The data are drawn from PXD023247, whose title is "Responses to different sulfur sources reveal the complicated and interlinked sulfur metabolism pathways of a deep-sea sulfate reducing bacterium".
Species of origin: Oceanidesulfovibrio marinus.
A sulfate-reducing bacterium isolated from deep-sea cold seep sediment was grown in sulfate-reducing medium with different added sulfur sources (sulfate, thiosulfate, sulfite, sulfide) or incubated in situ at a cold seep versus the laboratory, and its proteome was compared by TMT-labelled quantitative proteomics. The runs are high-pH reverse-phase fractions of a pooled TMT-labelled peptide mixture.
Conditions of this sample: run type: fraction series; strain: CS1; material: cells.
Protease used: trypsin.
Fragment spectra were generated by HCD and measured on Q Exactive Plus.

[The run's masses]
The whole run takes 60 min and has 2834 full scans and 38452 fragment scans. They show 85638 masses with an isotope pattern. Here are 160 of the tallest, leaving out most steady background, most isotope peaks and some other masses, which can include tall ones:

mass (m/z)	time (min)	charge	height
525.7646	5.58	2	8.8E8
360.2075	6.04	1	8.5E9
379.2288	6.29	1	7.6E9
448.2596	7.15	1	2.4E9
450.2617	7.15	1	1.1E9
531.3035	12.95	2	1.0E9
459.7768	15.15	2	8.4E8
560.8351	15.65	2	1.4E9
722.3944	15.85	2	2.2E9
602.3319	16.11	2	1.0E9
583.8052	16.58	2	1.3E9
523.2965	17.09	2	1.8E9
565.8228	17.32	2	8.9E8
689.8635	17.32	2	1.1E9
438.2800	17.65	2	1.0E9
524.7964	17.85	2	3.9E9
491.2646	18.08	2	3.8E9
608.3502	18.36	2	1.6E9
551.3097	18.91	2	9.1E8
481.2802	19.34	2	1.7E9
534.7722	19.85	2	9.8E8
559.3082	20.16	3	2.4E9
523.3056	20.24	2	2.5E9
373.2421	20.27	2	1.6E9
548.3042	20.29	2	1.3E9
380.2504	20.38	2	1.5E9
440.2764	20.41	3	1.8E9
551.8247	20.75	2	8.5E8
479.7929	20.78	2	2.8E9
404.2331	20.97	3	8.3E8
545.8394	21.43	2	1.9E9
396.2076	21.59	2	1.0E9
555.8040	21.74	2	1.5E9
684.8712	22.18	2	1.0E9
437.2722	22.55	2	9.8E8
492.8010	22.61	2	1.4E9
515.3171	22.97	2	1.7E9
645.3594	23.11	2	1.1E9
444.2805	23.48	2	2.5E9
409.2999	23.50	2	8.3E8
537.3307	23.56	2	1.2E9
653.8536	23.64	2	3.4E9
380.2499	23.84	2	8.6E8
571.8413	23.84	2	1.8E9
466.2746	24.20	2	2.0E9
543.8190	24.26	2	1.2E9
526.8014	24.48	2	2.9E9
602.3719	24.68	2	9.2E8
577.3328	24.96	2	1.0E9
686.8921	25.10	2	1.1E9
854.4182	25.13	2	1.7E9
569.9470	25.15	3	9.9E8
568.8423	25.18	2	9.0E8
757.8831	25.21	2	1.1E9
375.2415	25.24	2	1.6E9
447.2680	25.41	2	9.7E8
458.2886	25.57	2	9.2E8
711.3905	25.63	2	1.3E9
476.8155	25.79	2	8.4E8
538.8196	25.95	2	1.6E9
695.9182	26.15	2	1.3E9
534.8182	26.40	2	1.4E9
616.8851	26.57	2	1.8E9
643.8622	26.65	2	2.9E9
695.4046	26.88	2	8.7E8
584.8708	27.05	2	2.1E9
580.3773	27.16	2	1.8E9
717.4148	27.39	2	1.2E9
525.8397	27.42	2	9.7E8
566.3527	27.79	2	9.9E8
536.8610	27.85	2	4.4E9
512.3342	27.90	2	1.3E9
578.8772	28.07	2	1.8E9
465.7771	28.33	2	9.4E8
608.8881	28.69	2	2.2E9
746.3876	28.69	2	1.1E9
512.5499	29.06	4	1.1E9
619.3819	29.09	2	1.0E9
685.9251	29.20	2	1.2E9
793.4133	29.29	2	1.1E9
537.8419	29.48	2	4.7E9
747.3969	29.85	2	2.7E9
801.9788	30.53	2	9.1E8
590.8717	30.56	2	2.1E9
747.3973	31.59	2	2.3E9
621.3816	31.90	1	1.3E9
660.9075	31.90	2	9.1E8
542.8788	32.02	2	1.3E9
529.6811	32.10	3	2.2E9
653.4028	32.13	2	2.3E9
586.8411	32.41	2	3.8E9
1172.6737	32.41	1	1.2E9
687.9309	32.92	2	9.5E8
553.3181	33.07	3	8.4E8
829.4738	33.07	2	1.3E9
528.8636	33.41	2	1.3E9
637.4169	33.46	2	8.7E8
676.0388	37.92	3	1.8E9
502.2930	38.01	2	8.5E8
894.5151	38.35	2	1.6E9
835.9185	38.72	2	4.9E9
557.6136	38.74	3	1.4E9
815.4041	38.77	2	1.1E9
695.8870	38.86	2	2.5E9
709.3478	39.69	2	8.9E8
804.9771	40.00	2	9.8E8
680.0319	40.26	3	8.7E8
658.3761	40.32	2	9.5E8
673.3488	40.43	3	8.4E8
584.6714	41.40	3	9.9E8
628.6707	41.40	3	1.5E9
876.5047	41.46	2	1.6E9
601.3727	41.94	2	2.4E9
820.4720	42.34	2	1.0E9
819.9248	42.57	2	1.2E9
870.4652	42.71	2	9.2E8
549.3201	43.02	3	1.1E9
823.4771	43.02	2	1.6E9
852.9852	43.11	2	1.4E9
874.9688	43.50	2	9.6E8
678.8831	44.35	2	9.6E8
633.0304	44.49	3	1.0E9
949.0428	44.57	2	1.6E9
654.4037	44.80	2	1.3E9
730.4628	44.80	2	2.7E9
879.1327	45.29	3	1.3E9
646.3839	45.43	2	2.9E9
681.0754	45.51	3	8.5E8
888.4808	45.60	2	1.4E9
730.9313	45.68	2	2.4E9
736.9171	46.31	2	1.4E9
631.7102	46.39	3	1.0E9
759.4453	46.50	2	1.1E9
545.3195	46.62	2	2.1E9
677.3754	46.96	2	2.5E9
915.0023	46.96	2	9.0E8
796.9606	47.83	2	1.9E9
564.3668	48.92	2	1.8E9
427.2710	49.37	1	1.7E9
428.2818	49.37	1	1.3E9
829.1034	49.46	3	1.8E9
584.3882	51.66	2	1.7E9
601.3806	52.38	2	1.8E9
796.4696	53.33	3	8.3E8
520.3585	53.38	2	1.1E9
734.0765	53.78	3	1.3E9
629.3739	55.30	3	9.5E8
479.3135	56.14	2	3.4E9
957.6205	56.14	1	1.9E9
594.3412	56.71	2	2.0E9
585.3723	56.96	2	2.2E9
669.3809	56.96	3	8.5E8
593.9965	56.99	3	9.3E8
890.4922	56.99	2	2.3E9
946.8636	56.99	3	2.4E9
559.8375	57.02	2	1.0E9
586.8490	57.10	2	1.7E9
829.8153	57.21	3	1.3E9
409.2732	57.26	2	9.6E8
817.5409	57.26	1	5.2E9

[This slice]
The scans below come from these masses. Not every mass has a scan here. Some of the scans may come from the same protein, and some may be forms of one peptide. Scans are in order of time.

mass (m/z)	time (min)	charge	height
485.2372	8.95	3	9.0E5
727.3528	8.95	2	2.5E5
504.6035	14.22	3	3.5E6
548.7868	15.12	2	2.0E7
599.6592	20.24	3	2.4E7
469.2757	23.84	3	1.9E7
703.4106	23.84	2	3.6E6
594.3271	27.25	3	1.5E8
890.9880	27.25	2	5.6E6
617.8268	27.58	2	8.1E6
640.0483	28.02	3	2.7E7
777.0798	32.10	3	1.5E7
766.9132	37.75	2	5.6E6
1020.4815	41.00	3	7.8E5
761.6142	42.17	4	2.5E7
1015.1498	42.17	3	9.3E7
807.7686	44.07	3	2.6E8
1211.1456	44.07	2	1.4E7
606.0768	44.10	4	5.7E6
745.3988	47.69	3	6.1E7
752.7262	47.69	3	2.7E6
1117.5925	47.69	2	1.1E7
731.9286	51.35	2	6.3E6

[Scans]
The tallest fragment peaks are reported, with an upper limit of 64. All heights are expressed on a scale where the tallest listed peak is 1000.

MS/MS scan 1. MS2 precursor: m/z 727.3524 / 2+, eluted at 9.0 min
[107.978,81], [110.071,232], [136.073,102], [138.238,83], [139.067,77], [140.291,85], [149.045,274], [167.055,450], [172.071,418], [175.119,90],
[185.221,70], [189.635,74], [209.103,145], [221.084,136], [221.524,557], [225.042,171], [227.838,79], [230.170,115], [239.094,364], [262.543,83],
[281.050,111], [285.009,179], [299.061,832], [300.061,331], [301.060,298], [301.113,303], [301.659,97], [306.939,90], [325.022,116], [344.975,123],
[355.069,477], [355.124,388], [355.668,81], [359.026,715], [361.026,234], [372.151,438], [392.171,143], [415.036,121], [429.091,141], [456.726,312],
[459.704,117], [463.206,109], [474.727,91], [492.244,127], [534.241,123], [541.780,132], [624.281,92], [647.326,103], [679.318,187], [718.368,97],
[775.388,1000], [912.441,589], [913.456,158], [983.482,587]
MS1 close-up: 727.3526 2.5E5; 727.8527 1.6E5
Candidates: {"GNEAVAHGALAAGC(+57.02)R": 0.99}
Marked peaks: 775.388 [y8+], 912.441 [y9+], 983.482 [y10+], 372.151 [b4+], 172.071 [b2+], 355.124 [b4-NH3+], 456.726 [y9++], 301.113 [b3+], 110.071 [imm. H], 679.318 [b7+], 209.103 [int(AH)], 392.171 [y3+], 541.780 [y11++], 492.244 [y10++], 534.241 [y5+], 463.206 [y4+], 647.326 [y6+], 718.368 [y7+], 175.119 [y1+]

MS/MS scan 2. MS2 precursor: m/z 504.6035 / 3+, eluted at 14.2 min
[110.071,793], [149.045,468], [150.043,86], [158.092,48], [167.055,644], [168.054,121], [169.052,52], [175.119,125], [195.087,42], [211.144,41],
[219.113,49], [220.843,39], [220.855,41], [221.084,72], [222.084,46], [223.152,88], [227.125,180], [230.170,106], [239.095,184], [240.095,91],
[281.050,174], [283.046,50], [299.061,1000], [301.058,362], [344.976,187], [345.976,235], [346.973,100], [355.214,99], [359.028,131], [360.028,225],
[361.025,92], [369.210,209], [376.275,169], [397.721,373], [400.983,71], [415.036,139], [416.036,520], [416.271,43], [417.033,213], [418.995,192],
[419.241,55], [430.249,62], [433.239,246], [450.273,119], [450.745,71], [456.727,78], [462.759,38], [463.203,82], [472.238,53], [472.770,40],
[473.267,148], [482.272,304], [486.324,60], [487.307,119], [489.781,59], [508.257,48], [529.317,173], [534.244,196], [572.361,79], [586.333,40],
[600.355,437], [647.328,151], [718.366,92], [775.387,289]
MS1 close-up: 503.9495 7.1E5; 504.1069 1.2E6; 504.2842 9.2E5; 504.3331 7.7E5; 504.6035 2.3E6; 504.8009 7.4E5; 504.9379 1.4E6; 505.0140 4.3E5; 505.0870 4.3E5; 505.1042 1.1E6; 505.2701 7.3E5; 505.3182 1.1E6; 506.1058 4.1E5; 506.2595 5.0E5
Against scan 1, the neutral mass is about 58.10 Da heavier. Shared peaks include scan 1's y1+, y4+, y5+, y6+, y7+, y8+ and y9++. Moved by the same mass: that scan's b4+ to 430.249 (b2+ here).
Candidates: {"(+229.16)-EAVAHGALAAGC(+57.02)R": 0.99}
Marked peaks: 110.071 [imm. H], 600.355 [b4+], 397.721 [b6++], 775.387 [y8+], 433.239 [b7++], 369.210 [b5++], 534.244 [y5+], 529.317 [b3+], 647.328 [y6+], 175.119 [y1+], 230.170 [whole tag], 718.366 [y7+], 463.203 [y4+], 572.361 [a4+], 456.727 [y9++], 430.249 [b2+], 489.781 [b8++], 158.092 [y1-NH3+]

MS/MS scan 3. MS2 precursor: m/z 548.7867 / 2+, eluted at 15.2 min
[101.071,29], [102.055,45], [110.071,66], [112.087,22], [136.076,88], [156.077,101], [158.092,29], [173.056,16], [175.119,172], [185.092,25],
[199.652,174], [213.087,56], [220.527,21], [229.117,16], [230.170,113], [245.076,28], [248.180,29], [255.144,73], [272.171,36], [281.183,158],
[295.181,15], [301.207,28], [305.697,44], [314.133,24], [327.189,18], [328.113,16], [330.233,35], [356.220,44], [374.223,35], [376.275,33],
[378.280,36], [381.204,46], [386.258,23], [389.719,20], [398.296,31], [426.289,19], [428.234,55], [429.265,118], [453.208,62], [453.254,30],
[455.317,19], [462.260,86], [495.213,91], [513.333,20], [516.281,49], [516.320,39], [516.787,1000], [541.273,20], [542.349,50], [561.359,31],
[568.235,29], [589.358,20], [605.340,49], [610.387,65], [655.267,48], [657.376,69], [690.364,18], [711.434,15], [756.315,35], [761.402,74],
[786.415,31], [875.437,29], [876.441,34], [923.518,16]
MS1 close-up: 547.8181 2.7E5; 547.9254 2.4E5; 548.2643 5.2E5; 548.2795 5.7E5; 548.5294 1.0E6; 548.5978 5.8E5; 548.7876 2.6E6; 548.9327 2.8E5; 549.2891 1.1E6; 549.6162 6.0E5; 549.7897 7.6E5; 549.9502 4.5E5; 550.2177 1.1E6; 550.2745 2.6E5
Candidates: {"(+229.16)-M(+15.99)DVYAPR": 0.90}
Marked peaks: 516.787 [precursor-CH4SO++], 175.119 [y1+], 230.170 [whole tag], 136.076 [imm. Y], 761.402 [b5-CH4SO+], 255.144 [y2-NH3+], 428.234 [b2-CH4SO+], 605.340 [y5+], 272.171 [y2+], 158.092 [y1-NH3+], 112.087 [imm. R-NH3], 690.364 [b4-CH4SO+]

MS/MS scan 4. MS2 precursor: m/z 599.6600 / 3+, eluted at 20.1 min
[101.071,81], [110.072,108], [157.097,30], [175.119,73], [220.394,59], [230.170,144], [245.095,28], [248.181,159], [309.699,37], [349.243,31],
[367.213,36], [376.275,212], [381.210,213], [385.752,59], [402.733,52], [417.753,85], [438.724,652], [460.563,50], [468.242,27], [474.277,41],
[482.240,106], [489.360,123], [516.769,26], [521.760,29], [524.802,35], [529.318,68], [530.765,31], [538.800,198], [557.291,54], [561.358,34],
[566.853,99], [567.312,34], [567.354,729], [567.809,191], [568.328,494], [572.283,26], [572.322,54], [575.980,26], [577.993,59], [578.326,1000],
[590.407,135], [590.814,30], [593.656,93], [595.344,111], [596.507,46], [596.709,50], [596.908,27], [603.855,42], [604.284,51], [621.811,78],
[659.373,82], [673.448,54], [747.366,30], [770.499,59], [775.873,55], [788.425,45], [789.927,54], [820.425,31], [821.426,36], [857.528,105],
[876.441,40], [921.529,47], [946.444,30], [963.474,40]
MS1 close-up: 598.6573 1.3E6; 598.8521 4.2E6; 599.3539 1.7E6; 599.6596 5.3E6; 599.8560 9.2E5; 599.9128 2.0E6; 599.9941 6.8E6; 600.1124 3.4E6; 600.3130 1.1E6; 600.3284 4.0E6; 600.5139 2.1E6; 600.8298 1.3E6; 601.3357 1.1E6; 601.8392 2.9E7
Candidates: {"(+229.16)-RPYDDSPM(+15.99)TLK(+229.16)": 0.99}
Marked peaks: 578.326 [precursor-CH4SO+++], 438.724 [b5++], 381.210 [b4++], 376.275 [y1+], 230.170 [whole tag], 590.407 [y3+], 489.360 [y2+], 482.240 [b6++], 857.528 [y6-CH4SO+], 593.656 [precursor-H2O+++], 417.753 [y5++], 770.499 [y5-CH4SO+], 385.752 [y5-CH4SO++], 673.448 [y4-CH4SO+], 604.284 [b8++], 921.529 [y6+], 876.441 [b5+], 963.474 [b6+], 530.765 [b7++], 946.444 [b6-NH3+], 521.760 [b7-H2O++]

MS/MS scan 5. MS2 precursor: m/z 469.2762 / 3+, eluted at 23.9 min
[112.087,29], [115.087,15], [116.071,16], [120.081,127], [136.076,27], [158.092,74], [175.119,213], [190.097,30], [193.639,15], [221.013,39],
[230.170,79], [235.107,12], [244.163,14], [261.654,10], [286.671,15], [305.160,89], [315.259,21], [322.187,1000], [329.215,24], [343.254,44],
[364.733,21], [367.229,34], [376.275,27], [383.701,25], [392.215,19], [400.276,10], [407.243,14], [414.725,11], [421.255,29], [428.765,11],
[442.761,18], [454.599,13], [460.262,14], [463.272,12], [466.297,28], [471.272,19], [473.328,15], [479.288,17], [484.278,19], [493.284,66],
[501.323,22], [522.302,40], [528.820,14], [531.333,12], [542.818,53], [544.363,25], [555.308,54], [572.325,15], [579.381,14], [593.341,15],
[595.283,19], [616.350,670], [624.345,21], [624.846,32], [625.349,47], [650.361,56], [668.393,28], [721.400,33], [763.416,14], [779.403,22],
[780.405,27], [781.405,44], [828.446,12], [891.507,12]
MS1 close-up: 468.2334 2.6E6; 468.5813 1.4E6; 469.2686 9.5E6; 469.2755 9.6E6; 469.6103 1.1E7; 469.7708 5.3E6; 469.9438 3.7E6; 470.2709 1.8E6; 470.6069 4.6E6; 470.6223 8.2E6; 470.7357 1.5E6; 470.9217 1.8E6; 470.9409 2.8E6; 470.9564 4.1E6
Candidates: {"(+229.16)-REGLAGATVFR": 0.99}
Marked peaks: 322.187 [y2+], 616.350 [b10++], 175.119 [y1+], 120.081 [imm. F], 305.160 [y2-NH3+], 230.170 [whole tag], 158.092 [y1-NH3+], 493.284 [b8++], 650.361 [y6+], 555.308 [b3-NH3+], 542.818 [b9++], 522.302 [y4+], 721.400 [y7+], 112.087 [imm. R-NH3], 421.255 [y3+], 668.393 [b4-NH3+], 484.278 [b8-H2O++], 442.761 [b7++], 286.671 [b3++], 193.639 [b1++], 593.341 [y5+], 407.243 [b6++], 463.272 [precursor-H2O+++], 891.507 [y9+], 261.654 [y4++]

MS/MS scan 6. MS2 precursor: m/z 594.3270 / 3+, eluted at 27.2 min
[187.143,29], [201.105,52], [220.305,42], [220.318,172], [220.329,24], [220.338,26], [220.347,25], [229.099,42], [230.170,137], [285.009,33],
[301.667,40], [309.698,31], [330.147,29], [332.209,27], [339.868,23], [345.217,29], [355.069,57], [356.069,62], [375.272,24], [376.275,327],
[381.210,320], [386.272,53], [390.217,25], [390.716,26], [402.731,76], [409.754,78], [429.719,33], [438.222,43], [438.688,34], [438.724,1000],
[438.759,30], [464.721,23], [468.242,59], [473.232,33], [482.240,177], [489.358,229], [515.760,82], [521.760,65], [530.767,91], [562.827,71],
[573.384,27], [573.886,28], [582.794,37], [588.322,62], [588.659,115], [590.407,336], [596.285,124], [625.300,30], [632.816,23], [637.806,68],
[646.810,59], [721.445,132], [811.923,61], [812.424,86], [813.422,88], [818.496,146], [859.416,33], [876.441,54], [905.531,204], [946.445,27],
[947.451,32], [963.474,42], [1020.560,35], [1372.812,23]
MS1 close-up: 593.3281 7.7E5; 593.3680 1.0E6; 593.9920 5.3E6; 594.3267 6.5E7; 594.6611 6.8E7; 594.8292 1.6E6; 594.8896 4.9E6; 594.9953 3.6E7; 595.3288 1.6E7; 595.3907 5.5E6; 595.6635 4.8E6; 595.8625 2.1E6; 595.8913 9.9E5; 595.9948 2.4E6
Against scan 4, this peptide measures about 16.00 Da lighter. Recurring here: scan 4's b5+, b5++, b6+, b6++, b7++, y1+, y2+ and y3+. Moved by the same mass, divided by the ion's charge: that scan's b8++ to 596.285, y5++ to 409.754, y6+ to 905.531.
Candidates: {"(+229.16)-RPYDDSPMTLK(+229.16)": 0.99}
Marked peaks: 438.724 [b5++], 590.407 [y3+], 376.275 [y1+], 381.210 [b4++], 489.358 [y2+], 905.531 [y6+], 482.240 [b6++], 818.496 [y5+], 230.170 [whole tag], 721.445 [y4+], 596.285 [b8++], 588.659 [precursor-H2O+++ isotope], 530.767 [b7++], 409.754 [y5++], 637.806 [b9-H2O++], 521.760 [b7-H2O++], 588.322 [precursor-H2O+++], 646.810 [b9++], 876.441 [b5+], 386.272 [b1+], 201.105 [int(PM-CO)], 963.474 [b6+], 229.099 [int(PM)], 1020.560 [y7+], 859.416 [b5-NH3+], 429.719 [b5-H2O++], 473.232 [b6-H2O++], 947.451 [b6-NH3+ isotope], 330.147 [int(PMT)], 946.445 [b6-NH3+], 573.384 [y3-NH3+]

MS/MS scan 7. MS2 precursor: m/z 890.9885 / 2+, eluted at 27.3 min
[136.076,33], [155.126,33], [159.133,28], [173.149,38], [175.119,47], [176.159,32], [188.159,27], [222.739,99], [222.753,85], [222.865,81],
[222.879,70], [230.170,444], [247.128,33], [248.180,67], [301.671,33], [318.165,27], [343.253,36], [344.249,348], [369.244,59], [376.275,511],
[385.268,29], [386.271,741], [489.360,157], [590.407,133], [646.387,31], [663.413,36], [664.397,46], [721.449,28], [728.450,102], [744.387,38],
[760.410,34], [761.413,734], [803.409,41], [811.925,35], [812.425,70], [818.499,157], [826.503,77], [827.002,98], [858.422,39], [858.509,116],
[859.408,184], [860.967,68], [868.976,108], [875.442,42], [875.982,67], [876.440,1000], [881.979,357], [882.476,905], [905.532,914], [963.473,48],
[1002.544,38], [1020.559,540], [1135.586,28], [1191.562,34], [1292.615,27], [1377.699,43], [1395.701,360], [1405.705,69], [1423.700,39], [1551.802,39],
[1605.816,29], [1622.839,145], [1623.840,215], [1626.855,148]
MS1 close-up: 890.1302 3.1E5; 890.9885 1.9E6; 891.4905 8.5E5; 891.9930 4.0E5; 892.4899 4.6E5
Same neutral mass as scan 6, in a different charge state and at about the same time. Shared peaks include that scan's b6+, y1+, y2+, y3+, y4+, y5+, y6+ and y7+.
Candidates: {"(+229.16)-RPYDDSPMTLK(+229.16)": 0.99}
Marked peaks: 876.440 [b5+], 905.532 [y6+], 882.476 [precursor-NH3++], 386.271 [b1+], 761.413 [b4+], 1020.559 [y7+], 376.275 [y1+], 230.170 [whole tag], 1395.701 [y10+], 881.979 [precursor-H2O++], 859.408 [b5-NH3+], 818.499 [y5+], 489.360 [y2+], 590.407 [y3+], 1405.705 [b10+], 963.473 [b6+], 1377.699 [y10-H2O+], 858.422 [b5-H2O+], 1002.544 [y7-H2O+], 744.387 [b4-NH3+], 1191.562 [b8+], 136.076 [imm. Y], 646.387 [b3+], 1135.586 [y8+], 721.449 [y4+], 1292.615 [b9+]

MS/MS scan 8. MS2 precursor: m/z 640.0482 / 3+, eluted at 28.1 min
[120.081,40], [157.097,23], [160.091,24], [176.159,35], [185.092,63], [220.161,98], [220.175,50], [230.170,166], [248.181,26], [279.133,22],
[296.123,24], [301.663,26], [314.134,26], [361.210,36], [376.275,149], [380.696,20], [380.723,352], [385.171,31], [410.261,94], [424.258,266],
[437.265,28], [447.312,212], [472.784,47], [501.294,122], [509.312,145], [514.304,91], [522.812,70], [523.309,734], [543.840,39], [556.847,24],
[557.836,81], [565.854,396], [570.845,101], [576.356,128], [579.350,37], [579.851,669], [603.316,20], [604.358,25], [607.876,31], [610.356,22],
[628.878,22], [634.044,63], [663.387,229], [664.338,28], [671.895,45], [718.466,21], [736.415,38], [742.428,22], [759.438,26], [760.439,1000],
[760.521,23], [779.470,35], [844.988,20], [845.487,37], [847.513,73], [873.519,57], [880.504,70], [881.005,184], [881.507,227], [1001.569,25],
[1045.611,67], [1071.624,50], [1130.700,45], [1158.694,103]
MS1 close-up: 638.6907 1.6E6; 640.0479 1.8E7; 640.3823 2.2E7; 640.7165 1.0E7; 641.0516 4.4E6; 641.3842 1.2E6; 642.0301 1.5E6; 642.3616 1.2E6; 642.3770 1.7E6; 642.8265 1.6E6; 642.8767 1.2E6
Candidates: {"(+229.16)-MK(+229.16)EPTIPSEAK(+229.16)": 0.99}
Marked peaks: 760.439 [y5+], 523.309 [b5++], 579.851 [b6++], 380.723 [y5++], 424.258 [b3++], 663.387 [y4+], 447.312 [y2+], 230.170 [whole tag], 376.275 [y1+], 576.356 [y3+], 1158.694 [b6+], 570.845 [b6-H2O++], 514.304 [b5-H2O++], 847.513 [b3+], 1045.611 [b5+], 185.092 [int(PS)], 634.044 [precursor-H2O+++], 873.519 [y6+], 1071.624 [y8+], 472.784 [b4++], 1130.700 [a6+], 671.895 [b8++], 736.415 [b9++], 361.210 [b1+], 779.470 [y10++], 385.171 [int(PSEA)], 437.265 [y6++], 314.134 [int(PSE)], 296.123 [int(PSE-H2O)], 157.097 [int(PS-CO)], 742.428 [y5-H2O+], 718.466 [b2+]

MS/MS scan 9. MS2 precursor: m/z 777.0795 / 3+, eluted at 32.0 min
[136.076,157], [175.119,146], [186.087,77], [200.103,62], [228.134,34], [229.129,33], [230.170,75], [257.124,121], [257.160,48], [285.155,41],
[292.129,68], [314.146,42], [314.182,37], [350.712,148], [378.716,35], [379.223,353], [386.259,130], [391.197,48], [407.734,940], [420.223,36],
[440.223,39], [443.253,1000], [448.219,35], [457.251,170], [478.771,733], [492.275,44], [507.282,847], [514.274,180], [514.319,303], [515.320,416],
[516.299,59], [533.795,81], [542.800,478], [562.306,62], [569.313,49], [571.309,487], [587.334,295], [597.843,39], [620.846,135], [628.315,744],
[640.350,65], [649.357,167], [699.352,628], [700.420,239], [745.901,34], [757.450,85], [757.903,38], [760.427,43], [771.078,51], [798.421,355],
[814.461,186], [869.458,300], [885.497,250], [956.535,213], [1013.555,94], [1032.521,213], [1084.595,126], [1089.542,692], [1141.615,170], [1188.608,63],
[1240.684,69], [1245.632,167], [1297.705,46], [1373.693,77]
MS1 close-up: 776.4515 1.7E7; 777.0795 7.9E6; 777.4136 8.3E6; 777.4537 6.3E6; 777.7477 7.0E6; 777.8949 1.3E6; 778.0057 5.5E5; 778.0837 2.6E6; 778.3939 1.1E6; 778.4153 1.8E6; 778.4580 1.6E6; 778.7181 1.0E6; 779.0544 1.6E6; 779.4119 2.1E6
Candidates: {"(+229.16)-SAGAALGGAAGAGVGYAVAGGGPGQR": 0.99}
Marked peaks: 628.315 [y7+], 1089.542 [y12+], 699.352 [y8+], 798.421 [y9+], 869.458 [y10+], 587.334 [b5+], 885.497 [b9+], 700.420 [b6+], 1032.521 [y11+], 956.535 [b10+], 814.461 [b8+], 514.274 [y5+], 1141.615 [b13+], 457.251 [y4+], 1245.632 [y14+], 136.076 [imm. Y], 175.119 [y1+], 1084.595 [b12+], 257.124 [int(GGAA)], 1013.555 [b11+], 1373.693 [y16+], 186.087 [int(GQ)], 230.170 [whole tag], 1240.684 [b14+], 292.129 [int(GYA)], 1188.608 [y13+], 200.103 [int(AGA)], 516.299 [b4+], 771.078 [precursor-H2O+++], 391.197 [y9-NH3++], 1297.705 [b15+], 285.155 [int(GAGV)], 440.223 [y4-NH3+], 228.134 [int(LGG)], 229.129 [y4++]

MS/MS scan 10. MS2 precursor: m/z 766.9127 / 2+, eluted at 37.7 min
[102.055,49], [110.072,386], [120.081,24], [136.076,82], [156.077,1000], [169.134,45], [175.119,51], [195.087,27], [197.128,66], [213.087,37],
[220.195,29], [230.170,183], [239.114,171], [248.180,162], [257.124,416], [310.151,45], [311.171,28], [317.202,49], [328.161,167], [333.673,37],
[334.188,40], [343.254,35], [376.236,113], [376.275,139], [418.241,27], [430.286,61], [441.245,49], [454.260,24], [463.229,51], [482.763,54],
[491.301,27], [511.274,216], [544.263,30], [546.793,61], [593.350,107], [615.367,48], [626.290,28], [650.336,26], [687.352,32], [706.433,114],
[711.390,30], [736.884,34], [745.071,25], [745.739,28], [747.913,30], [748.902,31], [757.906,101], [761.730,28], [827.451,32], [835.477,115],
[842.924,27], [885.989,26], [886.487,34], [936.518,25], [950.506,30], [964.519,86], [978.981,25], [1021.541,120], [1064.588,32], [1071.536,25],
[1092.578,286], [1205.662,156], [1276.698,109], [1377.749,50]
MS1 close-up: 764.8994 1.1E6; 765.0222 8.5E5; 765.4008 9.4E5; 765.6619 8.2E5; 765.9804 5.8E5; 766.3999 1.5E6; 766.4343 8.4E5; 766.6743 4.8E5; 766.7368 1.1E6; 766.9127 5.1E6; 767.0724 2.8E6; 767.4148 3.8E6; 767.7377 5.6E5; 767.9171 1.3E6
Candidates: {"(+229.16)-SLYLEEGALATH": 0.99}
Marked peaks: 156.077 [y1+], 257.124 [y2+], 110.072 [imm. H], 1092.578 [b8+], 230.170 [whole tag], 239.114 [y2-H2O+], 328.161 [y3+], 1205.662 [b9+], 1021.541 [b7+], 835.477 [b5+], 706.433 [b4+], 1276.698 [b10+], 593.350 [b3+], 757.906 [precursor-H2O++], 964.519 [b6+], 136.076 [imm. Y], 430.286 [b2+], 1377.749 [b11+], 102.055 [imm. E], 441.245 [y4+], 317.202 [b1+], 310.151 [y3-H2O+], 1064.588 [a8+], 936.518 [a6+]

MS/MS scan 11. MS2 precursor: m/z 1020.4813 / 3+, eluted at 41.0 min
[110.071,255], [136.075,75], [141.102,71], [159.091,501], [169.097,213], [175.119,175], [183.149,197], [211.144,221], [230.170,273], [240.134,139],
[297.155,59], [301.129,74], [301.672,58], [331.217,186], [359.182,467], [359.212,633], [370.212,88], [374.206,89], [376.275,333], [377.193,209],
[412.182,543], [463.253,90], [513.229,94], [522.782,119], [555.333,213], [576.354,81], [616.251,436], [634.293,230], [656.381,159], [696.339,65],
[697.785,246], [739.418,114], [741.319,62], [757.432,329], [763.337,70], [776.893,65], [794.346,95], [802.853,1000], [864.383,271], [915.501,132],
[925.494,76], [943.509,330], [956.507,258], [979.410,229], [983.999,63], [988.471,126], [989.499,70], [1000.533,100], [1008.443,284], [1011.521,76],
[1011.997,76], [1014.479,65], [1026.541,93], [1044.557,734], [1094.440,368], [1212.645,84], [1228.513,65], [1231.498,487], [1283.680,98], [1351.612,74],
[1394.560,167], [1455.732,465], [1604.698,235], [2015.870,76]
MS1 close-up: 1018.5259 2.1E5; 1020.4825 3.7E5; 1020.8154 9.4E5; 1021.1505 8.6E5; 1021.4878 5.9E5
Candidates: {"(+229.16)-EPVTTWTPAAGDPLYHDDTEGAEW(+15.99)R": 0.90}
Marked peaks: 802.853 [y13++], 1044.557 [b7+], 359.212 [b1+], 412.182 [int(PAAGD)], 159.091 [imm. W], 1231.498 [y10+], 359.182 [y2-H2O+], 1455.732 [b12+], 616.251 [y10++], 1094.440 [y9+], 943.509 [b6+], 757.432 [b5+], 1008.443 [y18++], 230.170 [whole tag], 864.383 [y7+], 110.071 [imm. H], 697.785 [y11++], 1604.698 [y13+], 634.293 [y5+], 979.410 [y8+], 211.144 [int(PL)], 555.333 [b3+], 169.097 [int(PA)], 377.193 [y2+], 183.149 [int(PL-CO)], 331.217 [a1+], 175.119 [y1+], 1394.560 [y11+], 656.381 [b4+], 240.134 [int(PAA)], 739.418 [b5-H2O+], 1283.680 [b10+], 794.346 [y13-NH3++], 1026.541 [b7-H2O+], 374.206 [int(PLY)], 1212.645 [b9+], 925.494 [b6-H2O+], 2015.870 [y18+], 136.075 [imm. Y], 301.129 [int(YH)], 141.102 [int(PA-CO)], 763.337 [y6+], 1014.479 [precursor-H2O+++], 741.319 [int(PLYHDD)], 297.155 [int(PAAG)]

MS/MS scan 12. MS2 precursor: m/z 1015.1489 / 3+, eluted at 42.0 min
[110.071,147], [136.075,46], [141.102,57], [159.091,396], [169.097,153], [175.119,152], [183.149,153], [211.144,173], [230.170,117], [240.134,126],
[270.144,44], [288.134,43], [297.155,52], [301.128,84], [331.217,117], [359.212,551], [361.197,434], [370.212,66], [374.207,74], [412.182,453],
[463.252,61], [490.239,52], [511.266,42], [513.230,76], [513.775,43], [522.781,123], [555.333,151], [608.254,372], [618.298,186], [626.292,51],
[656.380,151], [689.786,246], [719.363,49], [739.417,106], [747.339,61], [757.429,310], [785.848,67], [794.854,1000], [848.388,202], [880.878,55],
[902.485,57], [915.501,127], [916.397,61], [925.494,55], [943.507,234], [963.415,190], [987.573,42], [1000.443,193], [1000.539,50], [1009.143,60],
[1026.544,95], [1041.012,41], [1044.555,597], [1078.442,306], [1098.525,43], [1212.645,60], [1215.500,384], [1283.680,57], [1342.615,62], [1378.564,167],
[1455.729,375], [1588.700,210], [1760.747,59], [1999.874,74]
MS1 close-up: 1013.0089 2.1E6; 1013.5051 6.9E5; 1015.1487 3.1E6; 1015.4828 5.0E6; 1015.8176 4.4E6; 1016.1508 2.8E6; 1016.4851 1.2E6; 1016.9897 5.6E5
Relative to scan 11, the neutral mass is about 16.00 Da lighter. Recurring here: that scan's b4+, b5+, b6+, b7+, b9+, b10+, b12+ and y1+. Shifted by that mass: that scan's y2+ to 361.197, y5+ to 618.298, y6+ to 747.339, y7+ to 848.388, y8+ to 963.415.
Candidates: {"(+229.16)-EPVTTWTPAAGDPLYHDDTEGAEWR": 0.99}
Marked peaks: 794.854 [y13++], 1044.555 [b7+], 359.212 [b1+], 412.182 [int(PAAGD)], 361.197 [y2+], 159.091 [imm. W], 1215.500 [y10+], 1455.729 [b12+], 608.254 [y10++], 757.429 [b5+], 1078.442 [y9+], 689.786 [y11++], 943.507 [b6+], 1588.700 [y13+], 848.388 [y7+], 1000.443 [y18++], 963.415 [y8+], 618.298 [y5+], 211.144 [int(PL)], 1378.564 [y11+], 169.097 [int(PA)], 183.149 [int(PL-CO)], 175.119 [y1+], 555.333 [b3+], 656.380 [b4+], 110.071 [imm. H], 240.134 [int(PAA)], 331.217 [a1+], 230.170 [whole tag], 739.417 [b5-H2O+], 1026.544 [b7-H2O+], 301.128 [int(YH)], 1999.874 [y18+], 374.207 [int(PLY)], 785.848 [y13-H2O++], 916.397 [y16++], 747.339 [y6+], 1009.143 [precursor-H2O+++], 1212.645 [b9+], 1760.747 [y15+], 141.102 [int(PA-CO)], 1283.680 [b10+], 925.494 [b6-H2O+], 880.878 [y15++], 297.155 [int(PAAG)], 490.239 [y3+], 626.292 [int(PLYHD)], 136.075 [imm. Y], 270.144 [int(TPA)], 1098.525 [b18++], 288.134 [int(TW)], 511.266 [int(PLYH)], 1041.012 [b17++]

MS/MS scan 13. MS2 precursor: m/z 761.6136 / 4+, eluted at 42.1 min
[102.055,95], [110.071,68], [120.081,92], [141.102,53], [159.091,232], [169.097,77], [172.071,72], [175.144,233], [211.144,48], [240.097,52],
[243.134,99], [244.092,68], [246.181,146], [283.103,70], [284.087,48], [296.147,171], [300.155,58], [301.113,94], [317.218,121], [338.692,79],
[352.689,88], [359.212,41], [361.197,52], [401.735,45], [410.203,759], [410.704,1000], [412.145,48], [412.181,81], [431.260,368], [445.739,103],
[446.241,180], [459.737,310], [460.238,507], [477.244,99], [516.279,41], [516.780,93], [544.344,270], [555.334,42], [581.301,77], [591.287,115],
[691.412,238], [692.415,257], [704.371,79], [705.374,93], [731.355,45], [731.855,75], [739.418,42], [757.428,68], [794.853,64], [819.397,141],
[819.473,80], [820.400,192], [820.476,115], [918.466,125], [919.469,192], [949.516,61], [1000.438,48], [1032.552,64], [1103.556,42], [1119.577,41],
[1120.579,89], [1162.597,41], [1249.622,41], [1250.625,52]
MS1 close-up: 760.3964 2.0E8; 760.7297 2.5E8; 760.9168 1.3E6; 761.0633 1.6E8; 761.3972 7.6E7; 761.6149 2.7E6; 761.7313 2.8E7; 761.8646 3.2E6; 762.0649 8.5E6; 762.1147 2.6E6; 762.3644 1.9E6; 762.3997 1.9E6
The same neutral mass as scan 12, in a different charge state and at about the same time. Recurring here: that scan's b1+, b3+, b5+, y2+, y13++ and y18++.
Candidates: {"(+229.16)-EPVTTWTPAAGDPLYHDDTEGAEWR": 0.90}
Marked peaks: 159.091 [imm. W], 102.055 [imm. E], 757.428 [b5+], 110.071 [imm. H], 794.853 [y13++], 361.197 [y2+], 1000.438 [y18++], 555.334 [b3+], 739.418 [b5-H2O+], 359.212 [b1+]

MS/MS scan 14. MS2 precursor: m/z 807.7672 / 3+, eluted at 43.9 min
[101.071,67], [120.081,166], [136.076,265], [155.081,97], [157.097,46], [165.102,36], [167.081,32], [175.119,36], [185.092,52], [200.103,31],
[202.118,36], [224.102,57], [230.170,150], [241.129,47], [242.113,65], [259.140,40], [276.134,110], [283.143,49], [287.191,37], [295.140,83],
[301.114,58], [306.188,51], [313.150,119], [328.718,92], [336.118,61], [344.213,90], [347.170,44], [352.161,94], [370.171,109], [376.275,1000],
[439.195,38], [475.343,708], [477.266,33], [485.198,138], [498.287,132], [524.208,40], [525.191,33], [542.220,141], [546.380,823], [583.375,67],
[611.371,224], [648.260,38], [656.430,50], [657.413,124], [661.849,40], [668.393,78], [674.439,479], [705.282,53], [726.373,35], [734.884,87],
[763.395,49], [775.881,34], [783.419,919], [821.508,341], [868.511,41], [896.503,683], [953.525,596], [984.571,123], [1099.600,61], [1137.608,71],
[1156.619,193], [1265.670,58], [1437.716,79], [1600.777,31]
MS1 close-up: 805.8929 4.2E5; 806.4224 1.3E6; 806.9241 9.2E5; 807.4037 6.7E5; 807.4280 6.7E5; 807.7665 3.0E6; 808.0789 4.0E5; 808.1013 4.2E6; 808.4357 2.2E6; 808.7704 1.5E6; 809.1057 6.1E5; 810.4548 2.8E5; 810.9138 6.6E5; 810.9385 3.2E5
Candidates: {"(+229.16)-GGPGLGDIGPSQGDYFQAVK(+229.16)": 0.99}
Marked peaks: 376.275 [y1+], 783.419 [b7+], 546.380 [y3+], 475.343 [y2+], 896.503 [b8+], 953.525 [b9+], 674.439 [y4+], 821.508 [y5+], 136.076 [imm. Y], 611.371 [b5+], 1156.619 [y8+], 120.081 [imm. F], 230.170 [whole tag], 485.198 [int(PSQGD)], 498.287 [b4+], 657.413 [y4-NH3+], 984.571 [y6+], 313.150 [int(PSQ)], 276.134 [int(FQ)], 370.171 [int(GPSQ)], 155.081 [int(GP)], 344.213 [b2+], 734.884 [y11++], 295.140 [int(PSQ-H2O)], 1437.716 [b14+], 668.393 [b6+], 1137.608 [b11+], 583.375 [a5+], 101.071 [imm. Q], 242.113 [int(GPS)], 1099.600 [y7+], 336.118 [int(GDY)], 301.114 [int(QGD)], 1265.670 [b12+], 224.102 [int(GPS-H2O)], 185.092 [int(PS)], 656.430 [y4-H2O+], 763.395 [y12++], 157.097 [int(PS-CO)], 347.170 [int(FQA)], 868.511 [a8+], 648.260 [int(PSQGDY)], 439.195 [int(YFQ)], 287.191 [b1+], 726.373 [y11-NH3++], 167.081 [int(PS-H2O)], 1600.777 [b15+], 200.103 [int(QA)]

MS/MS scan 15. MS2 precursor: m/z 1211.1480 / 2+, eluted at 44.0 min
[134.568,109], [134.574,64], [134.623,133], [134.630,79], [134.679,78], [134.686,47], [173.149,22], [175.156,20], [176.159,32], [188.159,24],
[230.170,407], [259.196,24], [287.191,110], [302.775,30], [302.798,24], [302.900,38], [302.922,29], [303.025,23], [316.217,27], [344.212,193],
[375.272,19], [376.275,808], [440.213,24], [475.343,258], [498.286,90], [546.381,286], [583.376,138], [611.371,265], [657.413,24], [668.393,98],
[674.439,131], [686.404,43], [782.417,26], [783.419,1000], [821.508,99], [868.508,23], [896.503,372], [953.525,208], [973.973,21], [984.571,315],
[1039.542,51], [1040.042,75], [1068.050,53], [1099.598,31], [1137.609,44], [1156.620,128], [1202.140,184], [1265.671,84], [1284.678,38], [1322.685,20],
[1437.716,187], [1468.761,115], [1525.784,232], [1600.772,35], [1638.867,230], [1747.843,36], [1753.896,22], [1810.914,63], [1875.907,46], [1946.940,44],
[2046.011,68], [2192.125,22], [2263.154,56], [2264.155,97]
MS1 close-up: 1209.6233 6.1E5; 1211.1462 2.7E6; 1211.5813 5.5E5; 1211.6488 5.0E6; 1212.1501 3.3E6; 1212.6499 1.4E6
Same neutral mass as scan 14, at another charge and at about the same time. Recurring here: that scan's y1+, y2+, y3+, y4+, y5+, y6+, y7+ and y8+.
Candidates: {"(+229.16)-GGPGLGDIGPSQGDYFQAVK(+229.16)": 0.99}
Marked peaks: 783.419 [b7+], 376.275 [y1+], 230.170 [whole tag], 896.503 [b8+], 984.571 [y6+], 546.381 [y3+], 611.371 [b5+], 475.343 [y2+], 1525.784 [y12+], 1638.867 [y13+], 953.525 [b9+], 344.212 [b2+], 1437.716 [b14+], 1202.140 [precursor-H2O++], 583.376 [a5+], 674.439 [y4+], 1156.620 [y8+], 1468.761 [y11+], 287.191 [b1+], 821.508 [y5+], 668.393 [b6+], 498.286 [b4+], 1265.671 [b12+], 1040.042 [y18++ isotope], 2046.011 [b19+], 1810.914 [y15+], 1068.050 [y19++], 1039.542 [y18++], 1875.907 [b17+], 1946.940 [b18+], 1137.609 [b11+], 1284.678 [y9+], 1747.843 [b16+], 1600.772 [b15+], 1099.598 [y7+], 316.217 [a2+], 259.196 [a1+], 440.213 [int(PGLGD)], 657.413 [y4-NH3+], 868.508 [a8+], 1753.896 [y14+], 1322.685 [b13+]

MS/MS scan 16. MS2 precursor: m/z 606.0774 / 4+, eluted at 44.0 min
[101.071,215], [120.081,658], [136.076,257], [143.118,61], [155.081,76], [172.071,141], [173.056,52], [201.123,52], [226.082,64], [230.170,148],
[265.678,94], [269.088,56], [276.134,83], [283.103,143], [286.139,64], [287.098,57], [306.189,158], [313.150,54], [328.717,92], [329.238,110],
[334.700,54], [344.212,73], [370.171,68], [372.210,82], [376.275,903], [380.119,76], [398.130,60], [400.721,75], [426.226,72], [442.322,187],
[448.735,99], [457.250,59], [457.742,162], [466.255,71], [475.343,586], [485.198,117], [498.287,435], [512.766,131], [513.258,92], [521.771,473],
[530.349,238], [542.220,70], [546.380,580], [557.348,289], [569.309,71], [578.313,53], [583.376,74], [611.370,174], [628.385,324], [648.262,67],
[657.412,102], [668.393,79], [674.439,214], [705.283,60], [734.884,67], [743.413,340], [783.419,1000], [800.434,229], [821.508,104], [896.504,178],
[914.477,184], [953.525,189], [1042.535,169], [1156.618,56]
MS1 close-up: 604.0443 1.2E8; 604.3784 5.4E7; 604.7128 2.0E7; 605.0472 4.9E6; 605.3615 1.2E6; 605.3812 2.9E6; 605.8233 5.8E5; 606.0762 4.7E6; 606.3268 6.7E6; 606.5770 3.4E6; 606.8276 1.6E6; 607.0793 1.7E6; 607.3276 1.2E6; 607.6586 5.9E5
Same neutral mass as scan 14, at another charge and at about the same time. The peaks in common include that scan's b9+, y1+, y2+, y3+, y4+, y5+, y8+ and y11++.
Candidates: {"(+229.16)-GGPGLGDIGPSQGDYFQAVK(+229.16)": 0.99}
Marked peaks: 783.419 [b7+], 376.275 [y1+], 120.081 [imm. F], 475.343 [y2+], 546.380 [y3+], 498.287 [b4+], 136.076 [imm. Y], 101.071 [imm. Q], 674.439 [y4+], 953.525 [b9+], 896.504 [b8+], 611.370 [b5+], 230.170 [whole tag], 485.198 [int(PSQGD)], 821.508 [y5+], 657.412 [y4-NH3+], 276.134 [int(FQ)], 668.393 [b6+], 155.081 [int(GP)], 583.376 [a5+], 344.212 [b2+], 370.171 [int(GPSQ)], 734.884 [y11++], 648.262 [int(PSQGDY)], 286.139 [int(LGD)], 1156.618 [y8+], 313.150 [int(PSQ)], 173.056 [int(GD)]

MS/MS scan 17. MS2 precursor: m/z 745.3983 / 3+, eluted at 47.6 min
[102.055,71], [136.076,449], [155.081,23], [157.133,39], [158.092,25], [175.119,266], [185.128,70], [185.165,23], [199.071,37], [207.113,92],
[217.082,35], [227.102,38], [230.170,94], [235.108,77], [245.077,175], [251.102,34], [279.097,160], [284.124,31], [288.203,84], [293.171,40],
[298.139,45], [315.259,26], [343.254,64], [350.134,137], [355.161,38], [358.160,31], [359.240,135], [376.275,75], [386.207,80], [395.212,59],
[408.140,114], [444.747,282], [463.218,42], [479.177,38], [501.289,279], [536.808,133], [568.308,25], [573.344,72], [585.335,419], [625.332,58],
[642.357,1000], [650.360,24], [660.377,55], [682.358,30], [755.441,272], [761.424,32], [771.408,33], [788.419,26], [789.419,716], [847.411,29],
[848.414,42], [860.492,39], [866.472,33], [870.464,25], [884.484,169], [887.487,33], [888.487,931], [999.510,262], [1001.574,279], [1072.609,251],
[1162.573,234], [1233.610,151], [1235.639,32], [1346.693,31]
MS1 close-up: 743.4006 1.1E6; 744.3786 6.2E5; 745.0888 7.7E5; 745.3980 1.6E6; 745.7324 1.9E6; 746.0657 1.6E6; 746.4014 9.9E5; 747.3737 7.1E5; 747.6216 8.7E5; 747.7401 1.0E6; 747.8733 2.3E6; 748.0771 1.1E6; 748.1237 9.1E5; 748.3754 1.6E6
Candidates: {"(+229.16)-ITESEVIAYDELGPEAIR": 0.99}
Marked peaks: 642.357 [y6+], 888.487 [b6+], 789.419 [b5+], 136.076 [imm. Y], 585.335 [y5+], 1001.574 [b7+], 755.441 [y7+], 175.119 [y1+], 999.510 [y9+], 1072.609 [b8+], 1162.573 [y10+], 245.077 [int(DE)], 884.484 [y8+], 279.097 [int(YD)], 1233.610 [y11+], 350.134 [int(AYD)], 359.240 [y3+], 408.140 [int(YDE)], 230.170 [whole tag], 207.113 [int(AY-CO)], 288.203 [y2+], 235.108 [int(AY)], 573.344 [b3+], 102.055 [imm. E], 185.128 [int(IA)], 343.254 [b1+], 625.332 [y6-NH3+], 660.377 [b4+], 298.139 [int(PEA)], 463.218 [int(IAYD)], 293.171 [y5++], 157.133 [int(IA-CO)], 860.492 [a6+], 479.177 [int(AYDE)], 227.102 [int(PE)], 355.161 [int(GPEA)], 199.071 [int(ES-H2O)], 217.082 [int(ES)], 251.102 [int(YD-CO)], 866.472 [y8-H2O+], 771.408 [b5-H2O+], 761.424 [a5+], 358.160 [int(DEL)], 1346.693 [y12+], 284.124 [int(GPE)], 315.259 [a1+], 568.308 [y5-NH3+], 158.092 [y1-NH3+], 155.081 [int(GP)]

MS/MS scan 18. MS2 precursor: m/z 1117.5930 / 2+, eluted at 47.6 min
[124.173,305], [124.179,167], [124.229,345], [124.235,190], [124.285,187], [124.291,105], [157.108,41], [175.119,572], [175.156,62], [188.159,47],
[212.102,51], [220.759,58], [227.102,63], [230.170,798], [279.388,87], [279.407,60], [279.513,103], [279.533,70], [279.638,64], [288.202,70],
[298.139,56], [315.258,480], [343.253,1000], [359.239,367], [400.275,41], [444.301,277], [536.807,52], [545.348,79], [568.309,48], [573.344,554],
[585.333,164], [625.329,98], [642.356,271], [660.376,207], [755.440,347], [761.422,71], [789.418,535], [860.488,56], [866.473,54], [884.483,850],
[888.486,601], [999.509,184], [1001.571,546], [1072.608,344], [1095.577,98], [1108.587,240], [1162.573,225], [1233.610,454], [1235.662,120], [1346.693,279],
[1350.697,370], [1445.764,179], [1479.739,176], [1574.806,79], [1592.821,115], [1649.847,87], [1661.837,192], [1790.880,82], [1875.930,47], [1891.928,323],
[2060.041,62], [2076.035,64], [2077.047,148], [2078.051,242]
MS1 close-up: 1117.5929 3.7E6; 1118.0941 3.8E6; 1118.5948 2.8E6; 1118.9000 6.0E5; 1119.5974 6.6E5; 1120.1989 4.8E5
The same neutral mass as scan 17, at another charge and at about the same time. Recurring here: that scan's y5+, y6+, y7+, y8+, y9+, y10+, y11+ and y12+.
Candidates: {"(+229.16)-ITESEVIAYDELGPEAIR": 0.99}
Marked peaks: 343.253 [b1+], 884.483 [y8+], 230.170 [whole tag], 888.486 [b6+], 175.119 [y1+], 573.344 [b3+], 1001.571 [b7+], 789.418 [b5+], 315.258 [a1+], 1233.610 [y11+], 1350.697 [b10+], 359.239 [y3+], 755.440 [y7+], 1072.608 [b8+], 1891.928 [y17+], 1346.693 [y12+], 444.301 [b2+], 642.356 [y6+], 1108.587 [precursor-H2O++], 1162.573 [y10+], 660.376 [b4+], 1661.837 [y15+], 999.509 [y9+], 1445.764 [y13+], 1479.739 [b11+], 585.333 [y5+], 1235.662 [b9+], 1592.821 [b12+], 625.329 [y6-NH3+], 1649.847 [b13+], 1790.880 [y16+], 545.348 [a3+], 1574.806 [y14+], 761.422 [a5+], 288.202 [y2+], 227.102 [int(PE)], 298.139 [int(PEA)], 860.488 [a6+], 866.473 [y8-H2O+], 568.309 [y5-NH3+], 1875.930 [b15+], 157.108 [y1-H2O+]

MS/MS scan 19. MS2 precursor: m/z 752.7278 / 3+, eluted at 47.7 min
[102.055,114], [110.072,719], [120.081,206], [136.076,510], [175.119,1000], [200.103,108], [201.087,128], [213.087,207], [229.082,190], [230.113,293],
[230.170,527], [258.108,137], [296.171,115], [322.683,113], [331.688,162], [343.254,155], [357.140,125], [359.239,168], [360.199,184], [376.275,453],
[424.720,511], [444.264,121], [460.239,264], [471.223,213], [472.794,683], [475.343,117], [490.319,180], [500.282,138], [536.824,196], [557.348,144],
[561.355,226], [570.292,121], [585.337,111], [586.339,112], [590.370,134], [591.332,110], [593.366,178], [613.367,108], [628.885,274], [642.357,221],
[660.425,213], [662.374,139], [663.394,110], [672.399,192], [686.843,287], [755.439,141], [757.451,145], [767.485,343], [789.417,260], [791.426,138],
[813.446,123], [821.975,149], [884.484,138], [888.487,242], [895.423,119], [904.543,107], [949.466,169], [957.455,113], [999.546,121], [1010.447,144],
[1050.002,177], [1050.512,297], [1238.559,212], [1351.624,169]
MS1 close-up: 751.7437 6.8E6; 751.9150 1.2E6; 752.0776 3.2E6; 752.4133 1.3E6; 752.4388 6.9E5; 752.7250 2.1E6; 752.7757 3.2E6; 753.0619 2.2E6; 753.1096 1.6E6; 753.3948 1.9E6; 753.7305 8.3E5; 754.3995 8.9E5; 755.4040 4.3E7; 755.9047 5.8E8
Compared with scan 17, the neutral mass is about 21.99 Da heavier. Shared peaks include scan 17's b5+, b6+, y1+, y3+, y5+, y6+, y7+ and y8+.
Candidates: {"(+229.16)-ITESEVIAYDELGPEAIR and a sodium ion in place of a proton (+21.982 Da), position not fixed by the fragments": 0.90}
Marked peaks: 175.119 [y1+], 230.170 [whole tag], 136.076 [imm. Y], 789.417 [b5+], 888.487 [b6+], 642.357 [y6+], 1238.559 [y11-NH3+], 359.239 [y3+], 343.254 [b1+], 755.439 [y7+], 884.484 [y8+], 102.055 [imm. E], 957.455 [y17++], 585.337 [y5+]

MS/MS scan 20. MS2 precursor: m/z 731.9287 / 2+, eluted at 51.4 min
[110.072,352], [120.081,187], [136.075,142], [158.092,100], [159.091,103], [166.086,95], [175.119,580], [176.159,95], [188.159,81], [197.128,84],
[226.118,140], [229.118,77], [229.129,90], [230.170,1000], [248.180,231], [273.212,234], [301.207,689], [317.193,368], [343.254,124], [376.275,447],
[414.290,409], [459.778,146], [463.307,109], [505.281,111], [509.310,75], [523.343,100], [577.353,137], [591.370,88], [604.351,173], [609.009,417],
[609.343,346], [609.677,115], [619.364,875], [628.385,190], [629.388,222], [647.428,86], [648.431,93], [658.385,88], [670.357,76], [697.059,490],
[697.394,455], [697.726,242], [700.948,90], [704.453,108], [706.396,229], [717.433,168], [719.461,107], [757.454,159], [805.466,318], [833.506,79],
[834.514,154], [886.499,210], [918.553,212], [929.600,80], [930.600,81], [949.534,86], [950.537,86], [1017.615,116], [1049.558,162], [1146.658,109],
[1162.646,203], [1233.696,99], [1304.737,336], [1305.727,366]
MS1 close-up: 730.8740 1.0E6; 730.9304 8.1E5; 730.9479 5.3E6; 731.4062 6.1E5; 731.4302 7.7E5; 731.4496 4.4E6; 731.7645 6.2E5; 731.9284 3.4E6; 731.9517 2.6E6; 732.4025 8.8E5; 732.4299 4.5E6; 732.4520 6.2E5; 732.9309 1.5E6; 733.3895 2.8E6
Candidates: {"(+229.16)-ALYEVIVEAAR": 0.99}
Marked peaks: 230.170 [whole tag], 301.207 [b1+], 175.119 [y1+], 414.290 [b2+], 317.193 [y3+], 805.466 [b5+], 273.212 [a1+], 706.396 [b4+], 918.553 [b6+], 886.499 [y8+], 1162.646 [y10+], 1049.558 [y9+], 757.454 [y7+], 136.075 [imm. Y], 577.353 [b3+], 1017.615 [b7+], 1146.658 [b8+], 158.092 [y1-NH3+], 229.129 [y2-NH3+], 658.385 [y6+]

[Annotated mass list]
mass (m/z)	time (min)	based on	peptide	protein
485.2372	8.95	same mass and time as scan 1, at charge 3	GNEAVAHGALAAGC(+57.02)R	vorB
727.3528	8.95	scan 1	GNEAVAHGALAAGC(+57.02)R	vorB
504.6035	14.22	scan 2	(+229.16)-EAVAHGALAAGC(+57.02)R	vorB
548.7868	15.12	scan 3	(+229.16)-M(+15.99)DVYAPR	Fe-S-containing hydro-lyase (A0A6P1ZAK1)
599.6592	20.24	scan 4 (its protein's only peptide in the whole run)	(+229.16)-RPYDDSPM(+15.99)TLK(+229.16)	Uncharacterized protein (A0A6P1ZIW0) (rests on one peptide)
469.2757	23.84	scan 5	(+229.16)-REGLAGATVFR	DUF190 domain-containing protein (A0A6P1ZK95)
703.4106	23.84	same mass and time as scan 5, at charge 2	(+229.16)-REGLAGATVFR	DUF190 domain-containing protein (A0A6P1ZK95)
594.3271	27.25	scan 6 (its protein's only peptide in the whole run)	(+229.16)-RPYDDSPMTLK(+229.16)	Uncharacterized protein (A0A6P1ZIW0) (rests on one peptide)
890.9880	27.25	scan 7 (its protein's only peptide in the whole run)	(+229.16)-RPYDDSPMTLK(+229.16)	Uncharacterized protein (A0A6P1ZIW0) (rests on one peptide)
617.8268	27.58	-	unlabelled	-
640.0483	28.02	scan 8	(+229.16)-MK(+229.16)EPTIPSEAK(+229.16)	DUF190 domain-containing protein (A0A6P1ZK95)
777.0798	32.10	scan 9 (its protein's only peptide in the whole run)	(+229.16)-SAGAALGGAAGAGVGYAVAGGGPGQR	Glycine zipper domain-containing protein (A0A6P1ZDX4) (rests on one peptide)
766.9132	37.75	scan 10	(+229.16)-SLYLEEGALATH	vorB
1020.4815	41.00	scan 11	(+229.16)-EPVTTWTPAAGDPLYHDDTEGAEW(+15.99)R	vorB
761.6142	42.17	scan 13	(+229.16)-EPVTTWTPAAGDPLYHDDTEGAEWR	vorB
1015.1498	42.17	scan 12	(+229.16)-EPVTTWTPAAGDPLYHDDTEGAEWR	vorB
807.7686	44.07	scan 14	(+229.16)-GGPGLGDIGPSQGDYFQAVK(+229.16)	vorB
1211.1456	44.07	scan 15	(+229.16)-GGPGLGDIGPSQGDYFQAVK(+229.16)	vorB
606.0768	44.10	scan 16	(+229.16)-GGPGLGDIGPSQGDYFQAVK(+229.16)	vorB
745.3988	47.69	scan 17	(+229.16)-ITESEVIAYDELGPEAIR	Fe-S-containing hydro-lyase (A0A6P1ZAK1)
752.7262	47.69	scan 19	(+229.16)-ITESEVIAYDELGPEAIR with a sodium ion in place of a proton (+21.982 Da); the site is not settled	Fe-S-containing hydro-lyase (A0A6P1ZAK1)
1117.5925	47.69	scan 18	(+229.16)-ITESEVIAYDELGPEAIR	Fe-S-containing hydro-lyase (A0A6P1ZAK1)
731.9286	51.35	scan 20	(+229.16)-ALYEVIVEAAR	DUF190 domain-containing protein (A0A6P1ZK95)

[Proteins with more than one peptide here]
- Scans 1, 2, 10, 11, 12, 13, 14, 15 and 16: 5 peptides of 3-methyl-2-oxobutanoate dehydrogenase subunit VorB (vorB, A0A6P1ZL90). These scans cover residues 14-28, 113-132, 183-207 and 221-232 of its 362 residues.
- Scans 3, 17, 18 and 19: 2 peptides of Fe-S-containing hydro-lyase (DQK91_21625, A0A6P1ZAK1). These scans cover residues 85-91 and 136-153 of its 181 residues.
- Scans 5, 8 and 20: 3 peptides of DUF190 domain-containing protein (DQK91_07210, A0A6P1ZK95). These scans cover residues 1-11 and 27-48 of its 117 residues.